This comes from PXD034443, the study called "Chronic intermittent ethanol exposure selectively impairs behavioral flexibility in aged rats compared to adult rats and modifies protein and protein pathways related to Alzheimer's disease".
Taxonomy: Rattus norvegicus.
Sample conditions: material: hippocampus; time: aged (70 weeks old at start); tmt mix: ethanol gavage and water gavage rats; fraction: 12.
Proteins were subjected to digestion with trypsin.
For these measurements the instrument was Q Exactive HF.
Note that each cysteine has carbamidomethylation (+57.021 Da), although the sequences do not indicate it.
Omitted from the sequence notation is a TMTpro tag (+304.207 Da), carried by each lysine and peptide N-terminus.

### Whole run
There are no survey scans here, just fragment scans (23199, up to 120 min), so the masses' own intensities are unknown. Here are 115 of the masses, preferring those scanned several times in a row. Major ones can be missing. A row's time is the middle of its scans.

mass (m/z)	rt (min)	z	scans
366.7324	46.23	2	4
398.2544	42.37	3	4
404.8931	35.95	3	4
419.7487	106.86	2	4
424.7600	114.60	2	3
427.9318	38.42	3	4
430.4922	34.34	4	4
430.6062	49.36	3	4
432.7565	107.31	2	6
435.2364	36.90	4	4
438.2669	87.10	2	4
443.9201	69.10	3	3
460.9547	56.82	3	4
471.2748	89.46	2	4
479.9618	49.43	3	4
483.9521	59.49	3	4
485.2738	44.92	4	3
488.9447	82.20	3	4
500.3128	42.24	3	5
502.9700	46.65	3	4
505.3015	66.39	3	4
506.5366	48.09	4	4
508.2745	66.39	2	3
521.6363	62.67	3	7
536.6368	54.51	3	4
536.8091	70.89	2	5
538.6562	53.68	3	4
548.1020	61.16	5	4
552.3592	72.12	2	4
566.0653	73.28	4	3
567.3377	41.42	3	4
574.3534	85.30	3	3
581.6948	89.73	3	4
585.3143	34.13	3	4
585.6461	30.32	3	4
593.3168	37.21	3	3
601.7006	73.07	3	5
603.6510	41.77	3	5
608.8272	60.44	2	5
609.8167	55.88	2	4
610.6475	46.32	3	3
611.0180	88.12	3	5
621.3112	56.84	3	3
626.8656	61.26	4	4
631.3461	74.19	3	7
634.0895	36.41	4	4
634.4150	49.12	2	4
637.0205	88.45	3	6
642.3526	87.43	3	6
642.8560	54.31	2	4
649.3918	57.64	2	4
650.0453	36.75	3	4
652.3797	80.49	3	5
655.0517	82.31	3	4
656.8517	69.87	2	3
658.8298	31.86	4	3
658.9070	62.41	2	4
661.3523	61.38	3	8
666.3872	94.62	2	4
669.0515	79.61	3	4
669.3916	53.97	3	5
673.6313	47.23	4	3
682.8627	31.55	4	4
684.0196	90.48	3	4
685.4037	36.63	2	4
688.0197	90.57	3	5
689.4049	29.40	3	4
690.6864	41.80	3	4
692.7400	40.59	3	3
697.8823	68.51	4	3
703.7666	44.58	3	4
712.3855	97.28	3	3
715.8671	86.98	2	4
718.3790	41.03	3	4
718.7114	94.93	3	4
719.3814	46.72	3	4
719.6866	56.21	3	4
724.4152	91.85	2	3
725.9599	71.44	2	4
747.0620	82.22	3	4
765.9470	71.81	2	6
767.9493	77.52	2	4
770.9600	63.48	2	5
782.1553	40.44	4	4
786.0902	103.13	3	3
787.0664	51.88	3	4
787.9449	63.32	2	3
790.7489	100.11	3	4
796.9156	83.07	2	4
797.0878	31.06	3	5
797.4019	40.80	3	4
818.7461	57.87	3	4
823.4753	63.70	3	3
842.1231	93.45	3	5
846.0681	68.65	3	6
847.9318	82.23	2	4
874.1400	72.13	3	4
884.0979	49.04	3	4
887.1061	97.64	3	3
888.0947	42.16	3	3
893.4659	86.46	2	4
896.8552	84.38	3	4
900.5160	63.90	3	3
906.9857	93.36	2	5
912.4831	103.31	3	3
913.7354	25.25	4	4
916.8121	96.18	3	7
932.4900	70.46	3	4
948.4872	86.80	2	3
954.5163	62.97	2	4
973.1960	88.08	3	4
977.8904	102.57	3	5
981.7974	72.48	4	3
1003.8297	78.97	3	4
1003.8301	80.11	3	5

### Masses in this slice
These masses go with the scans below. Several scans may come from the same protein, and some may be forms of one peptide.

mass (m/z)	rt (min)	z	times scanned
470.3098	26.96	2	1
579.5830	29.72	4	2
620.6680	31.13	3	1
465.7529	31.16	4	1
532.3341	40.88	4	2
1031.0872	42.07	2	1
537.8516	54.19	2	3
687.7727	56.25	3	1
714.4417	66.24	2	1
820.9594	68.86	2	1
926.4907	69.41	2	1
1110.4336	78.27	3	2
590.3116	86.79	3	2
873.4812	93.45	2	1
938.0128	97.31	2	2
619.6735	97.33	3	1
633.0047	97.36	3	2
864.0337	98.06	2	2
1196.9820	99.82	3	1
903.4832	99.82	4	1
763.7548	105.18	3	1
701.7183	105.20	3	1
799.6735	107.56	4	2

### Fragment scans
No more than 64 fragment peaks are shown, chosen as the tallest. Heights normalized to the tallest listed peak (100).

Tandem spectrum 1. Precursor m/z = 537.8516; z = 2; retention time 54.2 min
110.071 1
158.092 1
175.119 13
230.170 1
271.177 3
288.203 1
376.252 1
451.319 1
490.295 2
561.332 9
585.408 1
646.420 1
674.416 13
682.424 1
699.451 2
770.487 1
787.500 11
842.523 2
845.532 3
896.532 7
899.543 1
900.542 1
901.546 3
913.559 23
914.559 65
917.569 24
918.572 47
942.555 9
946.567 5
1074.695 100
Fragment annotation:
- 1074.695: precursor
- 674.416: b4
- 175.119: y1
- 787.500: b5
- 561.332: b3
- 271.177: y2-NH3
- 490.295: b2
- 699.451: y6
- 376.252: b1
- 158.092: y1-NH3
- 646.420: a4
- 585.408: y5
- 288.203: y2
- 682.424: y6-NH3
Interpretation: ANALLIR
How sure: confident

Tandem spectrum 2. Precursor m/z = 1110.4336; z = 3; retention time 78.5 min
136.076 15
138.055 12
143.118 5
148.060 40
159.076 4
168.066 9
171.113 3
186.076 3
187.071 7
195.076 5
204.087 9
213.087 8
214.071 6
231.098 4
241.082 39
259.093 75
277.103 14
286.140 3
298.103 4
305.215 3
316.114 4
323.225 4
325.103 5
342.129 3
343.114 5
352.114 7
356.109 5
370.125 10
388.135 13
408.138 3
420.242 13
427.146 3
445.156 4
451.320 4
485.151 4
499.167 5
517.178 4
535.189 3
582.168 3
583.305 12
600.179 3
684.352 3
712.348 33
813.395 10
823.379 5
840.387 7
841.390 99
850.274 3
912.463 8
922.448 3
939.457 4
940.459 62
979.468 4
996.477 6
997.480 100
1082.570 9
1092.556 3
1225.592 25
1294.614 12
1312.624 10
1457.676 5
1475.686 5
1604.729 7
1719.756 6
Fragment annotation: none made
Interpretation: unassigned

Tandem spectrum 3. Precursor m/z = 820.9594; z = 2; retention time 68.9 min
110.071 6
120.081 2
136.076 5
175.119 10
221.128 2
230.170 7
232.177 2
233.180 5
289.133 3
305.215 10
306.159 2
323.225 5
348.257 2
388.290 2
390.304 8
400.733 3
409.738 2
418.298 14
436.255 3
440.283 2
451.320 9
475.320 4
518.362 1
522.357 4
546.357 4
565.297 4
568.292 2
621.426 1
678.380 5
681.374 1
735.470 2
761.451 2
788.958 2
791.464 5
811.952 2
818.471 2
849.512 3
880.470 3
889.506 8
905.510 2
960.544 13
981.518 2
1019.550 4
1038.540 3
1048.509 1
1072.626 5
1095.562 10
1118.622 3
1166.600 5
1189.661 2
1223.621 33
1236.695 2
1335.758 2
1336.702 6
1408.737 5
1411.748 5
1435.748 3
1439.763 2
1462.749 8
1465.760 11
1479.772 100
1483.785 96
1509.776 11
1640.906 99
Fragment annotation:
- 1640.906: precursor
- 1223.621: y13
- 418.298: b1
- 960.544: b9
- 305.215: intact tag
- 175.119: y1
- 1095.562: y11
- 390.304: a1
- 889.506: b8
- 1166.600: y12
- 136.076: immonium Y
- 475.320: b2
- 546.357: b3
- 880.470: y8
- 1038.540: y10
- 289.133: y2-NH3
- 1236.695: b11
- 1335.758: b12
- 981.518: y9
- 818.471: b7
- 811.952: precursor-H2O²⁺
- 568.292: y4
- 306.159: y2
- 761.451: b6
- 681.374: y5
- 518.362: a3
Interpretation: IGAGGTGAALYVMR
How sure: confident

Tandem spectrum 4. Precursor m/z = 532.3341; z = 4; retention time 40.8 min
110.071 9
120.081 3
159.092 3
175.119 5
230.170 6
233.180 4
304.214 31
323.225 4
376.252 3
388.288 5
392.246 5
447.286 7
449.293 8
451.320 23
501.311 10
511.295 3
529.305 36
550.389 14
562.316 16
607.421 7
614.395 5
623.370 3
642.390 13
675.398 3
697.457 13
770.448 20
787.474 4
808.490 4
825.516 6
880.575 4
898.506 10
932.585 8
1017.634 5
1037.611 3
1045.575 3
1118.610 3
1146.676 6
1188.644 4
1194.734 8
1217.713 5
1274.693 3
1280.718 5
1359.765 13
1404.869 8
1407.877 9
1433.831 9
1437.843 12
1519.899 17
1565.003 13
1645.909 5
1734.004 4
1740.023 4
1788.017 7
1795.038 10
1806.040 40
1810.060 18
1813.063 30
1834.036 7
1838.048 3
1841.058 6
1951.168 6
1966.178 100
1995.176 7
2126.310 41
Fragment annotation:
- 2126.310: precursor
- 304.214: y2²⁺
- 1519.899: b9
- 562.316: b3
- 1565.003: y8
- 1404.869: b8
- 1194.734: b6
- 932.585: y5
- 447.286: b2
- 607.421: y2
- 175.119: y1
- 376.252: b1
- 675.398: b4
Interpretation: AADLSKPIDKR
How sure: confident

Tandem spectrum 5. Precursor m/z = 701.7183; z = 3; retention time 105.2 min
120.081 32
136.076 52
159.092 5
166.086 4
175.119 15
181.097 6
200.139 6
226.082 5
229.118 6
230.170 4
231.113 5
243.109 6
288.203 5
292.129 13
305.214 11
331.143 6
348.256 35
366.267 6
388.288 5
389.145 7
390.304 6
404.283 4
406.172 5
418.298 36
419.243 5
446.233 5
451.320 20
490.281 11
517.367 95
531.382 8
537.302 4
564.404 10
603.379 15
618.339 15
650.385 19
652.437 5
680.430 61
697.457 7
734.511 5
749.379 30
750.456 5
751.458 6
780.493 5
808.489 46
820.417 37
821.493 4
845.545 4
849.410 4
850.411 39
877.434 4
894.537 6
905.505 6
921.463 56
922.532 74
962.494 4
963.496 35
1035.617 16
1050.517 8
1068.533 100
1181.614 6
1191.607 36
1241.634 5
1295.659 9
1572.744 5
Fragment annotation:
- 1068.533: y9
- 517.367: b2
- 922.532: b5
- 680.430: b3
- 921.463: y8
- 136.076: immonium Y
- 808.489: b4
- 820.417: y7
- 418.298: b1
- 120.081: immonium F
- 749.379: y6
- 1035.617: b6
- 618.339: y5
- 175.119: y1
- 292.129: int(YQ)
- 305.214: intact tag
- 490.281: y4
- 1295.659: y11
- 1050.517: y9-H2O
- 331.143: int(AMQ)
- 243.109: int(QN)
- 390.304: a1
- 1181.614: y10
- 894.537: a5
- 905.505: b5-NH3
- 419.243: y3
- 406.172: int(YQN)
- 780.493: a4
- 288.203: y2
- 652.437: a3
Interpretation: LVYQNIFTAMQAMIR
How sure: confident

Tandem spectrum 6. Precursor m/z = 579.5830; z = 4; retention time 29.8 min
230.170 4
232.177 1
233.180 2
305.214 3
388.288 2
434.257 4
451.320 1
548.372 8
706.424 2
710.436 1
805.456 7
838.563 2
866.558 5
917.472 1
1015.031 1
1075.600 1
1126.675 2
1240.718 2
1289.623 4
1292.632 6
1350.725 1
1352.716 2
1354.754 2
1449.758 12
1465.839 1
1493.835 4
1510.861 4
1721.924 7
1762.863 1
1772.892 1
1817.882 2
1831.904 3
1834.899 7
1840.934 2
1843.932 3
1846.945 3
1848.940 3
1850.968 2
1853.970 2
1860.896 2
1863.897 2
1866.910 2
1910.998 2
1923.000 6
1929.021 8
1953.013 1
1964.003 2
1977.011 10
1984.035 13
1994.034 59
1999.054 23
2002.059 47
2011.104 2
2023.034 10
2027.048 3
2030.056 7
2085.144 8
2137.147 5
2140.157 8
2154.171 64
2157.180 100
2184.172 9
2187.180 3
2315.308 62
Fragment annotation:
- 2315.308: precursor
- 1449.758: y10
- 548.372: y2
- 805.456: y4
- 866.558: b2
- 1493.835: b8-NH3
- 1510.861: b8
- 434.257: b1
- 305.214: intact tag
- 1126.675: b4
- 838.563: a2
- 1352.716: y9
- 1240.718: b5
- 1354.754: b7
- 1075.600: y7
- 451.320: y1
Interpretation: EKPYNGGRPCPK
How sure: probable

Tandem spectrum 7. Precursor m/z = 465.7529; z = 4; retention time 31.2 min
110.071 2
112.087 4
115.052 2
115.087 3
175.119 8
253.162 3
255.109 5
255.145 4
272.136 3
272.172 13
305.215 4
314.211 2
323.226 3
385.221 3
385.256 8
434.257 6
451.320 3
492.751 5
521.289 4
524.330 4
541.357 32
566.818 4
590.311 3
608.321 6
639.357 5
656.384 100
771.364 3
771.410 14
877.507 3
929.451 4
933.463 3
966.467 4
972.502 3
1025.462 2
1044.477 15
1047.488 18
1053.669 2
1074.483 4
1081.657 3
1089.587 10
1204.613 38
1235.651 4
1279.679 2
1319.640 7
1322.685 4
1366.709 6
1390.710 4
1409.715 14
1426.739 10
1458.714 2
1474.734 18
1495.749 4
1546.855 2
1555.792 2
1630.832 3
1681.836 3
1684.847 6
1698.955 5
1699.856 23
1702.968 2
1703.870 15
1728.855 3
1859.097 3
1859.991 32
Fragment annotation:
- 656.384: y5
- 1204.613: b8
- 1859.991: precursor
- 541.357: y4
- 771.410: y6
- 1409.715: y12-NH3
- 272.172: y2
- 1426.739: y12
- 1089.587: b7
- 385.256: y3
- 175.119: y1
- 1319.640: b9
- 434.257: b1
- 608.321: b3
- 639.357: y5-NH3
- 255.145: y2-NH3
- 524.330: y4-NH3
- 112.087: immonium R-NH3
- 966.467: y8-NH3
- 1322.685: y11-NH3
- 305.215: intact tag
- 1235.651: y10-NH3
- 521.289: b2
- 877.507: b5
- 272.136: int(DR)
- 385.221: int(DRI)
- 590.311: b3-H2O
- 1458.714: b10-NH3
Interpretation: ESSLRPDDDRIPR
How sure: confident

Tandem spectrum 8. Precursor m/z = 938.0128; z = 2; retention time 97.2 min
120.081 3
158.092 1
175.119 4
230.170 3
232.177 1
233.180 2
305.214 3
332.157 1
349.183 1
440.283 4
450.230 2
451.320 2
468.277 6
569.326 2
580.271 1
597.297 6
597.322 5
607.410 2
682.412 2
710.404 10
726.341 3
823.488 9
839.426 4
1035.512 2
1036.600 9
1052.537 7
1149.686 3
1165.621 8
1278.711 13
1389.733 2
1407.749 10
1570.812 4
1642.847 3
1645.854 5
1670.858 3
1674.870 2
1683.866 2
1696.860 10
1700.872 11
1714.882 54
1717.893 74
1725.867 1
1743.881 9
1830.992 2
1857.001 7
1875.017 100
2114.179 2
Fragment annotation:
- 1875.017: precursor
- 1407.749: y12
- 710.404: b3
- 1036.600: b6
- 823.488: b4
- 1165.621: y10
- 1052.537: y9
- 468.277: b1
- 597.297: y5
- 597.322: b2
- 839.426: y7
- 175.119: y1
- 440.283: a1
- 1149.686: b7
- 305.214: intact tag
- 120.081: immonium F
- 726.341: y6
- 1035.512: y9-NH3
- 569.326: a2
- 682.412: a3
- 450.230: y4
- 1389.733: y12-H2O
- 1683.866: b12-NH3
- 349.183: y3
- 580.271: y5-NH3
- 332.157: y3-NH3
- 158.092: y1-NH3
Interpretation: YELLNVLEFTSSR
How sure: confident

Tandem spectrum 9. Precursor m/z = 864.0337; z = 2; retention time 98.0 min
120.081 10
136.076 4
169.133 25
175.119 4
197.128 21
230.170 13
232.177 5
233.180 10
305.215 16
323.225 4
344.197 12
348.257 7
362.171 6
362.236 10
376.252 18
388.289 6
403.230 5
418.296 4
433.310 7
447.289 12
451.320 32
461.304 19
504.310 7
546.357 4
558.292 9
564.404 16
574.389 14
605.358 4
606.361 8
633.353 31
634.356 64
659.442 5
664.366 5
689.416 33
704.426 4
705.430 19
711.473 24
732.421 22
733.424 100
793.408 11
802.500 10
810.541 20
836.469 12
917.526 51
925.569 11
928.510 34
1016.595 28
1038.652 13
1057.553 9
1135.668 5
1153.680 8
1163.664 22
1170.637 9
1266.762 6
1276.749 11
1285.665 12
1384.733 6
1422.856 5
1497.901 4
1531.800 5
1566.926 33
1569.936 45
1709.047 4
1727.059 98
Fragment annotation:
- 1727.059: precursor
- 917.526: b6
- 689.416: b4
- 451.320: y1
- 1016.595: b7
- 711.473: y3
- 1163.664: b8
- 810.541: y4
- 461.304: b2
- 564.404: y2
- 305.215: intact tag
- 574.389: b3
- 1038.652: y6
- 1276.749: b9
- 925.569: y5
- 362.236: b1
- 120.081: immonium F
- 802.500: b5
- 1153.680: y7
- 433.310: a2
- 362.171: int(DVF)
- 1266.762: y8
- 1135.668: y7-H2O
Interpretation: GVIDLDVFLK
How sure: confident

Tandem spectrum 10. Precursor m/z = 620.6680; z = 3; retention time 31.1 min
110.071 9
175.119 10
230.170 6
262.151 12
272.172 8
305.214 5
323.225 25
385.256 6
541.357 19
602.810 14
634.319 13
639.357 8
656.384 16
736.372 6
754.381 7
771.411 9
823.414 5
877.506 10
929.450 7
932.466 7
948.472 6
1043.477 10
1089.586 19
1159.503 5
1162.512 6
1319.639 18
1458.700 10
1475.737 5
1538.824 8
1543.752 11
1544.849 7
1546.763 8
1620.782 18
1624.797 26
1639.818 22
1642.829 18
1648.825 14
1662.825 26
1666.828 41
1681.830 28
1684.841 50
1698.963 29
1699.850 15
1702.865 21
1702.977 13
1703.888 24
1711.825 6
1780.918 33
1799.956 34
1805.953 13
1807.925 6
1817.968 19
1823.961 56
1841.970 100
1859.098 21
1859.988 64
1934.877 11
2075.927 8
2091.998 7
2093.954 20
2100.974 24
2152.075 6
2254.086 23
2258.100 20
Same neutral mass as scan 7, at another charge and at about the same time. Recurring here: that scan's b7, b9, y1, y2, y3, y4, y5 and y6.
Fragment annotation:
- 1859.988: precursor
- 541.357: y4
- 1089.586: b7
- 1319.639: b9
- 656.384: y5
- 602.810: b8²⁺
- 877.506: b5
- 175.119: y1
- 771.411: y6
- 639.357: y5-NH3
- 272.172: y2
- 754.381: y6-NH3
- 385.256: y3
- 305.214: intact tag
- 1475.737: b10
Interpretation: ESSLRPDDDRIPR
How sure: probable

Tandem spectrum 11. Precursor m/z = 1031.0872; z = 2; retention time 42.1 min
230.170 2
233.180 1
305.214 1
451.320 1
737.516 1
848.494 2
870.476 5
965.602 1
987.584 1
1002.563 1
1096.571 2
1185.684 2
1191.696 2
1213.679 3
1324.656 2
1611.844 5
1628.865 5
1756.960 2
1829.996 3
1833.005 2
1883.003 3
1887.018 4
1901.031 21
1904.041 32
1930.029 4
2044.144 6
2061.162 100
Fragment annotation:
- 2061.162: precursor
- 1213.679: b5
- 1096.571: y6
- 848.494: y4
- 1185.684: a5
- 1324.656: y8
- 965.602: b3
- 305.214: intact tag
- 451.320: y1
- 737.516: b1
Interpretation: KNNPEPWNK with a sodium ion in place of a proton (+21.982 Da) (unlocalised)
How sure: possible

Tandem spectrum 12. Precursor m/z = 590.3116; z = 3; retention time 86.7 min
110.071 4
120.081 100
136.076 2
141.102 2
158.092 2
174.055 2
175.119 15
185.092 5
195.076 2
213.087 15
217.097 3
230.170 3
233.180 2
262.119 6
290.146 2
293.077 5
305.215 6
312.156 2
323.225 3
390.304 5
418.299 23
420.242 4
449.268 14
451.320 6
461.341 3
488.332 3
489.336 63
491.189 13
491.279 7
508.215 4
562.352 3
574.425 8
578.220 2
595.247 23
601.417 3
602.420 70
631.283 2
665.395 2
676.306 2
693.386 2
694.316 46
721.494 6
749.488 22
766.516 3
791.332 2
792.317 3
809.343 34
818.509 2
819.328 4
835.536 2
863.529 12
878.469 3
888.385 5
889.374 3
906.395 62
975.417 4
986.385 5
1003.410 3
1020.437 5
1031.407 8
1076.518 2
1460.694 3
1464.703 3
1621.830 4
Fragment annotation:
- 120.081: immonium F
- 602.420: b3
- 489.336: b2
- 906.395: y7
- 694.316: y5
- 809.343: y6
- 418.299: b1
- 595.247: y4
- 749.488: b4
- 213.087: int(PD)
- 175.119: y1
- 491.189: y3-NH3
- 863.529: b5
- 574.425: a3
- 305.215: intact tag
- 721.494: a4
- 262.119: int(FN)
- 390.304: a1
- 185.092: int(PD-CO)
- 888.385: y7-H2O
- 1020.437: y8
- 508.215: y3
- 889.374: y7-NH3
- 792.317: y6-NH3
- 1003.410: y8-NH3
- 461.341: a2
- 791.332: y6-H2O
- 158.092: y1-NH3
- 290.146: y2
- 578.220: y4-NH3
- 312.156: int(PDV)
- 835.536: a5
Interpretation: LALFNPDVSW(diox)DR
How sure: probable

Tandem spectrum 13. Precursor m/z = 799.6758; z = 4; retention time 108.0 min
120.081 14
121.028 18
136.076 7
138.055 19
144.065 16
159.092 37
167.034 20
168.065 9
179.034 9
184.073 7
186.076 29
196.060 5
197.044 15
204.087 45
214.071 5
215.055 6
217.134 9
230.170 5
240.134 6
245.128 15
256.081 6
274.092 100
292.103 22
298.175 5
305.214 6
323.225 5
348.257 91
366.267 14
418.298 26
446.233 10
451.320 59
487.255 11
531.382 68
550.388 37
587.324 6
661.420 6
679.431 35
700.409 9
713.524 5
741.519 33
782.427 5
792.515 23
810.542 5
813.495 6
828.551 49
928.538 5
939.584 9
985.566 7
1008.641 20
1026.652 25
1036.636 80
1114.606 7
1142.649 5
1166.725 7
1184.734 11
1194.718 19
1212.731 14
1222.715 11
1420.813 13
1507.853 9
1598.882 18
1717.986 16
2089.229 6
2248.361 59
Fragment annotation:
- 274.092: ox NeuAc-H2O
- 1036.636: y6
- 531.382: b2
- 451.320: y1
- 2248.361: Y0
- 828.551: b5
- 204.087: ox HexNAc
- 550.388: y2
- 159.092: immonium W
- 679.431: y3
- 741.519: b4
- 186.076: ox HexNAc-H2O
- 418.298: b1
- 1026.652: b7
- 792.515: y4
- 292.103: ox NeuAc
- 1008.641: b7-H2O
- 1194.718: b8-H2O
- 138.055: ox HexNAc fragment
- 1717.986: y12
- 144.065: ox HexNAc fragment
- 245.128: int(PF)
- 120.081: immonium F
- 1212.731: b8
- 1420.813: y9
- 1222.715: y7
- 1184.734: a8
- 487.255: int(PFLE)
- 217.134: int(PF-CO)
- 1507.853: y10
- 168.065: ox HexNAc-2H2O
- 939.584: y5
- 305.214: intact tag
- 661.420: y3-H2O
- 810.542: b5-H2O
- 298.175: int(PIS)
- 713.524: a4
Interpretation: LLPISPTWPFLEVK with O-linked sugar of composition HexNAc1Hex1NeuAc2 (+947.323 Da); the site is not settled
How sure: probable

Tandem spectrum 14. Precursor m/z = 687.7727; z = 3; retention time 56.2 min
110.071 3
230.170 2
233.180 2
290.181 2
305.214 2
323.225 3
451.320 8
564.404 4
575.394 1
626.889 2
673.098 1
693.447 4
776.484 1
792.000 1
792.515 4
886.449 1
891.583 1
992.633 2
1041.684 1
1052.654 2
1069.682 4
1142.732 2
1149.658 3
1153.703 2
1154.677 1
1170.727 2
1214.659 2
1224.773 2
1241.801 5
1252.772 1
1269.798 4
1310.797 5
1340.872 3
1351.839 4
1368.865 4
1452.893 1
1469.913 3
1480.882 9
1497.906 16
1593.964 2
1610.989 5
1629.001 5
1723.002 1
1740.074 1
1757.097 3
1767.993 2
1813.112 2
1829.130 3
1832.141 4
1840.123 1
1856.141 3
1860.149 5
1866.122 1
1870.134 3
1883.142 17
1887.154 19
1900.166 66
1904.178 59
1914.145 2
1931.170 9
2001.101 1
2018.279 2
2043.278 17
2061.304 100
Fragment annotation:
- 2061.304: precursor
- 1497.906: b10
- 1480.882: b10-NH3
- 451.320: y1
- 1241.801: a8
- 1610.989: b11
- 564.404: y2
- 1069.682: b6
- 1351.839: b9-NH3
- 693.447: y3
- 792.515: y4
- 1269.798: b8
- 1368.865: b9
- 1469.913: a10
- 1340.872: a9
- 1593.964: b11-NH3
- 1170.727: b7
- 1052.654: b6-NH3
- 1153.703: b7-NH3
- 626.889: b8-NH3²⁺
- 305.214: intact tag
- 992.633: y6
- 1142.732: a7
- 1041.684: a6
- 891.583: y5
- 792.000: y11-H2O²⁺
- 1252.772: b8-NH3
Interpretation: RRPILETVVEIK
How sure: confident

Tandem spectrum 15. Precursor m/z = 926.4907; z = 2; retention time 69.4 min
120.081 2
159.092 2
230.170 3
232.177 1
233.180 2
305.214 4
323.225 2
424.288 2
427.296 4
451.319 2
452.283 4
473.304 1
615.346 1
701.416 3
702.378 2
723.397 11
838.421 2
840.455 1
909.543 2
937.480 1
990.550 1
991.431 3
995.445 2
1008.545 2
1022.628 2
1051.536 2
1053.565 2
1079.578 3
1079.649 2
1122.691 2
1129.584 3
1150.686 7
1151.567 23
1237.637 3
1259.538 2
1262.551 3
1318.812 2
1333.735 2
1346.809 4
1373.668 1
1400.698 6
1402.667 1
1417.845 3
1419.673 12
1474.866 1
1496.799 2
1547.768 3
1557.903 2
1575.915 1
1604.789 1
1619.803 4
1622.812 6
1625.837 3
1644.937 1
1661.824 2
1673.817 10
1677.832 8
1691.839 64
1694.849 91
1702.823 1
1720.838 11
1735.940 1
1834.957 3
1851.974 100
Fragment annotation:
- 1851.974: precursor
- 1151.567: b7
- 1400.698: y9
- 452.283: b1
- 305.214: intact tag
- 701.416: y3
- 1237.637: y8
- 1051.536: y6
- 120.081: immonium F
- 424.288: a1
- 451.319: y1
- 702.378: b3
- 838.421: y4
- 615.346: b2
Interpretation: FYSVNVDYSK, carrying a sodium ion in place of a proton (+21.982 Da) at an undetermined site
How sure: possible

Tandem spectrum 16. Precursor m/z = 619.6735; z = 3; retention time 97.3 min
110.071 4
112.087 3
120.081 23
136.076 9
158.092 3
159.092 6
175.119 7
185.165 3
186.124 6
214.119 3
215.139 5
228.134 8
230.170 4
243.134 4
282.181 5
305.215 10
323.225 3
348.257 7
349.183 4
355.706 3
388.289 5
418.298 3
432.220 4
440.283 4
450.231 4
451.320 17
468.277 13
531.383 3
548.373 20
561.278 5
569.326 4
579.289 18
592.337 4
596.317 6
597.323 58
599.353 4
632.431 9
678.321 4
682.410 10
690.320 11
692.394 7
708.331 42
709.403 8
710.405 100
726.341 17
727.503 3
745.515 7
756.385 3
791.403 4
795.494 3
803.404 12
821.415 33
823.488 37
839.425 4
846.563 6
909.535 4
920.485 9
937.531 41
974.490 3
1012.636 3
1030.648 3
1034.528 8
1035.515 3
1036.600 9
Fragment annotation: none made
Interpretation: not identified

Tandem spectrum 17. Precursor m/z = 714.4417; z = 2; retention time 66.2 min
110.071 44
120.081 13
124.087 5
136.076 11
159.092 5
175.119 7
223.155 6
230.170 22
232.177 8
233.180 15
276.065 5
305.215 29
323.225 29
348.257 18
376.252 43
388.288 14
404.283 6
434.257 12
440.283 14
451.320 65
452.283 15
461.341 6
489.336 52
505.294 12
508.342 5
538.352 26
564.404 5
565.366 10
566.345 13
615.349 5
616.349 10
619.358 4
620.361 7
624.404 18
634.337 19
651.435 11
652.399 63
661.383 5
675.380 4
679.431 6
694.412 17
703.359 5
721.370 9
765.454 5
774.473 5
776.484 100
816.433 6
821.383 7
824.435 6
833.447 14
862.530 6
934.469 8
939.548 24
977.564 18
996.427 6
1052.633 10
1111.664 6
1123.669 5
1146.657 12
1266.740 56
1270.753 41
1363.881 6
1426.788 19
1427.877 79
Fragment annotation:
- 776.484: y4
- 1427.877: precursor
- 451.320: y1
- 652.399: b3
- 489.336: b2
- 376.252: b1
- 305.215: intact tag
- 939.548: y5
- 348.257: a1
- 624.404: a3
- 977.564: b6
- 566.345: y2
- 136.076: immonium Y
- 1052.633: y6
- 461.341: a2
- 862.530: b5
- 679.431: y3
Interpretation: ALYPLDK
How sure: confident

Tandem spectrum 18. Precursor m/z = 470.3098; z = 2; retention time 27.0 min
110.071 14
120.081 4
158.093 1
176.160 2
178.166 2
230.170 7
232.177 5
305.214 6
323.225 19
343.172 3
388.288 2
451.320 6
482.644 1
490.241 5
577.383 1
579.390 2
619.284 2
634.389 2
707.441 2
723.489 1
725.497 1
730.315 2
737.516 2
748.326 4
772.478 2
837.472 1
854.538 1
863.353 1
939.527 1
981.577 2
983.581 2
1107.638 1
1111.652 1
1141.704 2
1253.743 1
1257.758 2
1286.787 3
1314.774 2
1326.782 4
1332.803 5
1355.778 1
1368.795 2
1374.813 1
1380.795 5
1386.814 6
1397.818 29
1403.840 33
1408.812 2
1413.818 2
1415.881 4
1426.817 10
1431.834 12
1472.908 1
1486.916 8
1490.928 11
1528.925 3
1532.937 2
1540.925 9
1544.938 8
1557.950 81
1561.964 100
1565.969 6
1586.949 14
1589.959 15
Fragment annotation: none made
Interpretation: no peptide assigned

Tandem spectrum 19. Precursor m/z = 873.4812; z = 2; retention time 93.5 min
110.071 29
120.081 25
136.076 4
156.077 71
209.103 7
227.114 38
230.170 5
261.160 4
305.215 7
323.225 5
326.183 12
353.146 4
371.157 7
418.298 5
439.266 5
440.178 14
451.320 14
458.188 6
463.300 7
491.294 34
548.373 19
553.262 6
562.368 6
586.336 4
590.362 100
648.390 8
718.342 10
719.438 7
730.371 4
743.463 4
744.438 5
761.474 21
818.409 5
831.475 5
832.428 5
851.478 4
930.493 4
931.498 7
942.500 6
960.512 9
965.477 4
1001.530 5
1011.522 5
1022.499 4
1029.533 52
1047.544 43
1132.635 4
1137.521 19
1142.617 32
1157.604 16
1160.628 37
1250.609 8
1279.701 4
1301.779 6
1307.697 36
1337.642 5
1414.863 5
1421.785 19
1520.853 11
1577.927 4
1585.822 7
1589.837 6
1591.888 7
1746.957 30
Fragment annotation:
- 590.362: b2
- 156.077: y1
- 1029.533: b7-H2O
- 1047.544: b7
- 227.114: y2
- 1160.628: b8
- 1307.697: b9
- 491.294: b1
- 1142.617: b8-H2O
- 110.071: immonium H
- 120.081: immonium F
- 326.183: y3
- 960.512: b6
- 305.215: intact tag
- 371.157: int(PGSE)
- 463.300: a1
- 209.103: y2-H2O
- 942.500: b6-H2O
- 562.368: a2
- 458.188: int(PGSES)
- 744.438: b4
- 831.475: b5
- 439.266: y4
- 1279.701: a9
- 1132.635: a8
- 586.336: y5
- 261.160: int(LF)
Interpretation: WVPGSESLFLVAH
How sure: confident

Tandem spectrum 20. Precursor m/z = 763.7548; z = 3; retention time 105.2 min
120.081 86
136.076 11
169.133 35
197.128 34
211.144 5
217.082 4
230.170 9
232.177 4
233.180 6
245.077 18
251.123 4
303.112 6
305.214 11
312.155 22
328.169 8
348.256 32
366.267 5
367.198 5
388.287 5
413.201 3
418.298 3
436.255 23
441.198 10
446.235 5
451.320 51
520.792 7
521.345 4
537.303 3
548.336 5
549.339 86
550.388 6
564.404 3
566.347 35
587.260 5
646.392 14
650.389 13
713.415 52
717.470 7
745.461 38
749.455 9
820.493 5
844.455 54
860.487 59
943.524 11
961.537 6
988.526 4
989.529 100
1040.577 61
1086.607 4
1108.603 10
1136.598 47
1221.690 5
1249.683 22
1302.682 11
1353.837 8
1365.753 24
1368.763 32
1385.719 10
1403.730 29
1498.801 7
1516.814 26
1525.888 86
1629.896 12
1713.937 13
Fragment annotation:
- 989.529: b6
- 120.081: immonium F
- 549.339: b2
- 1040.577: y6
- 860.487: b5
- 844.455: y4
- 713.415: y3
- 451.320: y1
- 1136.598: b7
- 745.461: b4
- 169.133: int(PV-CO)
- 566.347: y2
- 197.128: int(PV)
- 436.255: b1
- 312.155: int(PVD)
- 1249.683: b8
- 245.077: int(DE)
- 646.392: b3
- 305.214: intact tag
- 943.524: y5
- 441.198: int(PVDE)
- 1108.603: a7
- 328.169: int(PVM)
- 520.792: y6²⁺
- 717.470: a4
- 961.537: a6
- 548.336: y2-H2O
- 211.144: int(LP)
- 1221.690: a8
- 217.082: int(DE-CO)
- 521.345: a2
Interpretation: MLPVDEFLPVMFDK
How sure: confident

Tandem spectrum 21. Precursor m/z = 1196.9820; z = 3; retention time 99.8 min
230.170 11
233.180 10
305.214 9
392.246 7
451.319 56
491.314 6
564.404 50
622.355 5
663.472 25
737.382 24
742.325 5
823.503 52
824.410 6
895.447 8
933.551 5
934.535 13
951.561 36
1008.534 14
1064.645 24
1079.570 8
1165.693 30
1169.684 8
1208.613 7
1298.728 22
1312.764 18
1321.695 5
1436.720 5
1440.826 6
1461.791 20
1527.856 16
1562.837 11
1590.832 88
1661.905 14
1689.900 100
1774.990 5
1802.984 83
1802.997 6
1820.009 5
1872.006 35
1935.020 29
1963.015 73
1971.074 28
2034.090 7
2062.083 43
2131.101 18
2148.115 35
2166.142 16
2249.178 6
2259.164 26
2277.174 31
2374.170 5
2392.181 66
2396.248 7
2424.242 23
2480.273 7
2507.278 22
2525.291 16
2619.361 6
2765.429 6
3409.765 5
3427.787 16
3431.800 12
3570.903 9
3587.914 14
Fragment annotation:
- 1689.900: b9
- 1590.832: b8
- 1802.984: b10
- 1963.015: b11
- 451.319: y1
- 823.503: y4
- 564.404: y2
- 2062.083: b12
- 951.561: y5
- 2277.174: b14
- 1165.693: y7
- 1935.020: a11
- 2259.164: b14-H2O
- 663.472: y3
- 737.382: b4
- 1064.645: y6
- 2424.242: b15
- 2507.278: b16-H2O
- 1298.728: b6
- 1461.791: b7
- 1312.764: y8
- 2131.101: b13-H2O
- 2525.291: b16
- 1527.856: y10
- 1661.905: a9
- 934.535: y5-NH3
- 1562.837: a8
- 305.214: intact tag
- 1169.684: b5
- 2396.248: a15
- 392.246: b1
- 2034.090: a12
- 2249.178: a14
- 491.314: b2
- 1440.826: y9
- 622.355: b3
- 1774.990: a10
Interpretation: SVMDKEYEVLCVSQFTLQCVLK
How sure: confident

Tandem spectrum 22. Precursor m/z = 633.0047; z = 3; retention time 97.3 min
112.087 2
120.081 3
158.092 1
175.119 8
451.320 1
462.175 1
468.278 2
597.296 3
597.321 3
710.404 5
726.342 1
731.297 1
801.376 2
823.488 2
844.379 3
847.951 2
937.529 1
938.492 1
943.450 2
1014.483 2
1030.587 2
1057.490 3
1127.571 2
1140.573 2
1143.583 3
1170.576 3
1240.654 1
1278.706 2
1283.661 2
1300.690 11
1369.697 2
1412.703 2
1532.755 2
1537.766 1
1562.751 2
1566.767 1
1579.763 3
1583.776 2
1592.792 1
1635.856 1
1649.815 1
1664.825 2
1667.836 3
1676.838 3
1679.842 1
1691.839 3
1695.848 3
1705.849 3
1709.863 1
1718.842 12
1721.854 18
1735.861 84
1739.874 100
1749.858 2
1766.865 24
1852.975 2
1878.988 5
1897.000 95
Fragment annotation: none made
Interpretation: unassigned

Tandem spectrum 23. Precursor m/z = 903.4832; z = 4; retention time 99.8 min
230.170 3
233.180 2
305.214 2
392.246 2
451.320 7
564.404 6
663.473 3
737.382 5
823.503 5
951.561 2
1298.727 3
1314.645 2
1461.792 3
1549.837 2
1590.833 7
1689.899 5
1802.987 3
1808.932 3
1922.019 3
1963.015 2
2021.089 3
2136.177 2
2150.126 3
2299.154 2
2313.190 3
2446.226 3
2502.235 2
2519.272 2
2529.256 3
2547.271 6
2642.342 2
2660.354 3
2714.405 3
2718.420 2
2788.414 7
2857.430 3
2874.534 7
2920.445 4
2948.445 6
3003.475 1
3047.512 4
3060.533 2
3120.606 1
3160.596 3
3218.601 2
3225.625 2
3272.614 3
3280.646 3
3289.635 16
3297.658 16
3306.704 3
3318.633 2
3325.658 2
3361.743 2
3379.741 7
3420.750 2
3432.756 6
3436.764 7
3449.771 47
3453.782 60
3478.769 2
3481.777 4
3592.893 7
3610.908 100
Fragment annotation: none made
Interpretation: no peptide assigned

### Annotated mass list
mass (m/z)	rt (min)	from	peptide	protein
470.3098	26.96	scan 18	not assigned	-
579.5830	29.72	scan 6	EKPYNGGRPCPK	Thsd7a
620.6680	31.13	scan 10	ESSLRPDDDRIPR	Eif3a
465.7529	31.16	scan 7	ESSLRPDDDRIPR	Eif3a
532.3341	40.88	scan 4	AADLSKPIDKR	Wdr20
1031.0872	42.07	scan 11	KNNPEPWNK, carrying a sodium ion in place of a proton (+21.982 Da) at an undetermined site (only a guess)	Ndufa4, if the peptide is right
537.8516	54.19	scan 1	ANALLIR	Gna11
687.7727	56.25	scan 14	RRPILETVVEIK	Dlg2
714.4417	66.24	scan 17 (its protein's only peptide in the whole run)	ALYPLDK	Trhde (rests on one peptide)
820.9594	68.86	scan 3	IGAGGTGAALYVMR	Ndufa4
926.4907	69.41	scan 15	FYSVNVDYSK and a sodium ion in place of a proton (+21.982 Da), position not fixed by the fragments (only a guess)	Ndufa4, if the peptide is right
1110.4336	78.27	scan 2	not assigned	-
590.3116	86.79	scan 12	LALFNPDVSW(diox)DR	Ndufa4
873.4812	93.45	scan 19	WVPGSESLFLVAH	Wdr20
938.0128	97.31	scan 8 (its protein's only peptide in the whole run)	YELLNVLEFTSSR	Atp8a1 (rests on one peptide)
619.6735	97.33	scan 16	not assigned	-
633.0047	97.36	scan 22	not assigned	-
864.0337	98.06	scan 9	GVIDLDVFLK	Tsg101
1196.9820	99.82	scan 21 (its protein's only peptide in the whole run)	SVMDKEYEVLCVSQFTLQCVLK	Dtd1 (rests on one peptide)
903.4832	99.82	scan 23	not assigned	-
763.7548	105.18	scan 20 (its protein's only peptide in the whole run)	MLPVDEFLPVMFDK	Colgalt1 (rests on one peptide)
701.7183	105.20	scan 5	LVYQNIFTAMQAMIR	a variant or close relative of Gna11
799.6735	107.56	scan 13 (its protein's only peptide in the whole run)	LLPISPTWPFLEVK and O-linked sugar of composition HexNAc1Hex1NeuAc2 (+947.323 Da), position not fixed by the fragments	RIKEN cDNA D430041D05 gene like (A0A8I6GJS5) (rests on one peptide)

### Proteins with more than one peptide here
- Scans 1 and 5: 2 peptides of Guanine nucleotide-binding protein subunit alpha-11 (Gna11, Q9JID2) or of its close relatives.
- Scans 3 and 12: 2 peptides of Cytochrome c oxidase subunit NDUFA4 (Ndufa4, A6IDY9). These scans cover residues 22-47 of its 82 residues. Scans 11 and 15 may belong here too.
- Scans 4 and 19: 2 peptides of WD repeat domain 20 (Wdr20, A0A8I6A891). These scans cover residues 84-94 and 231-243 of its 643 residues.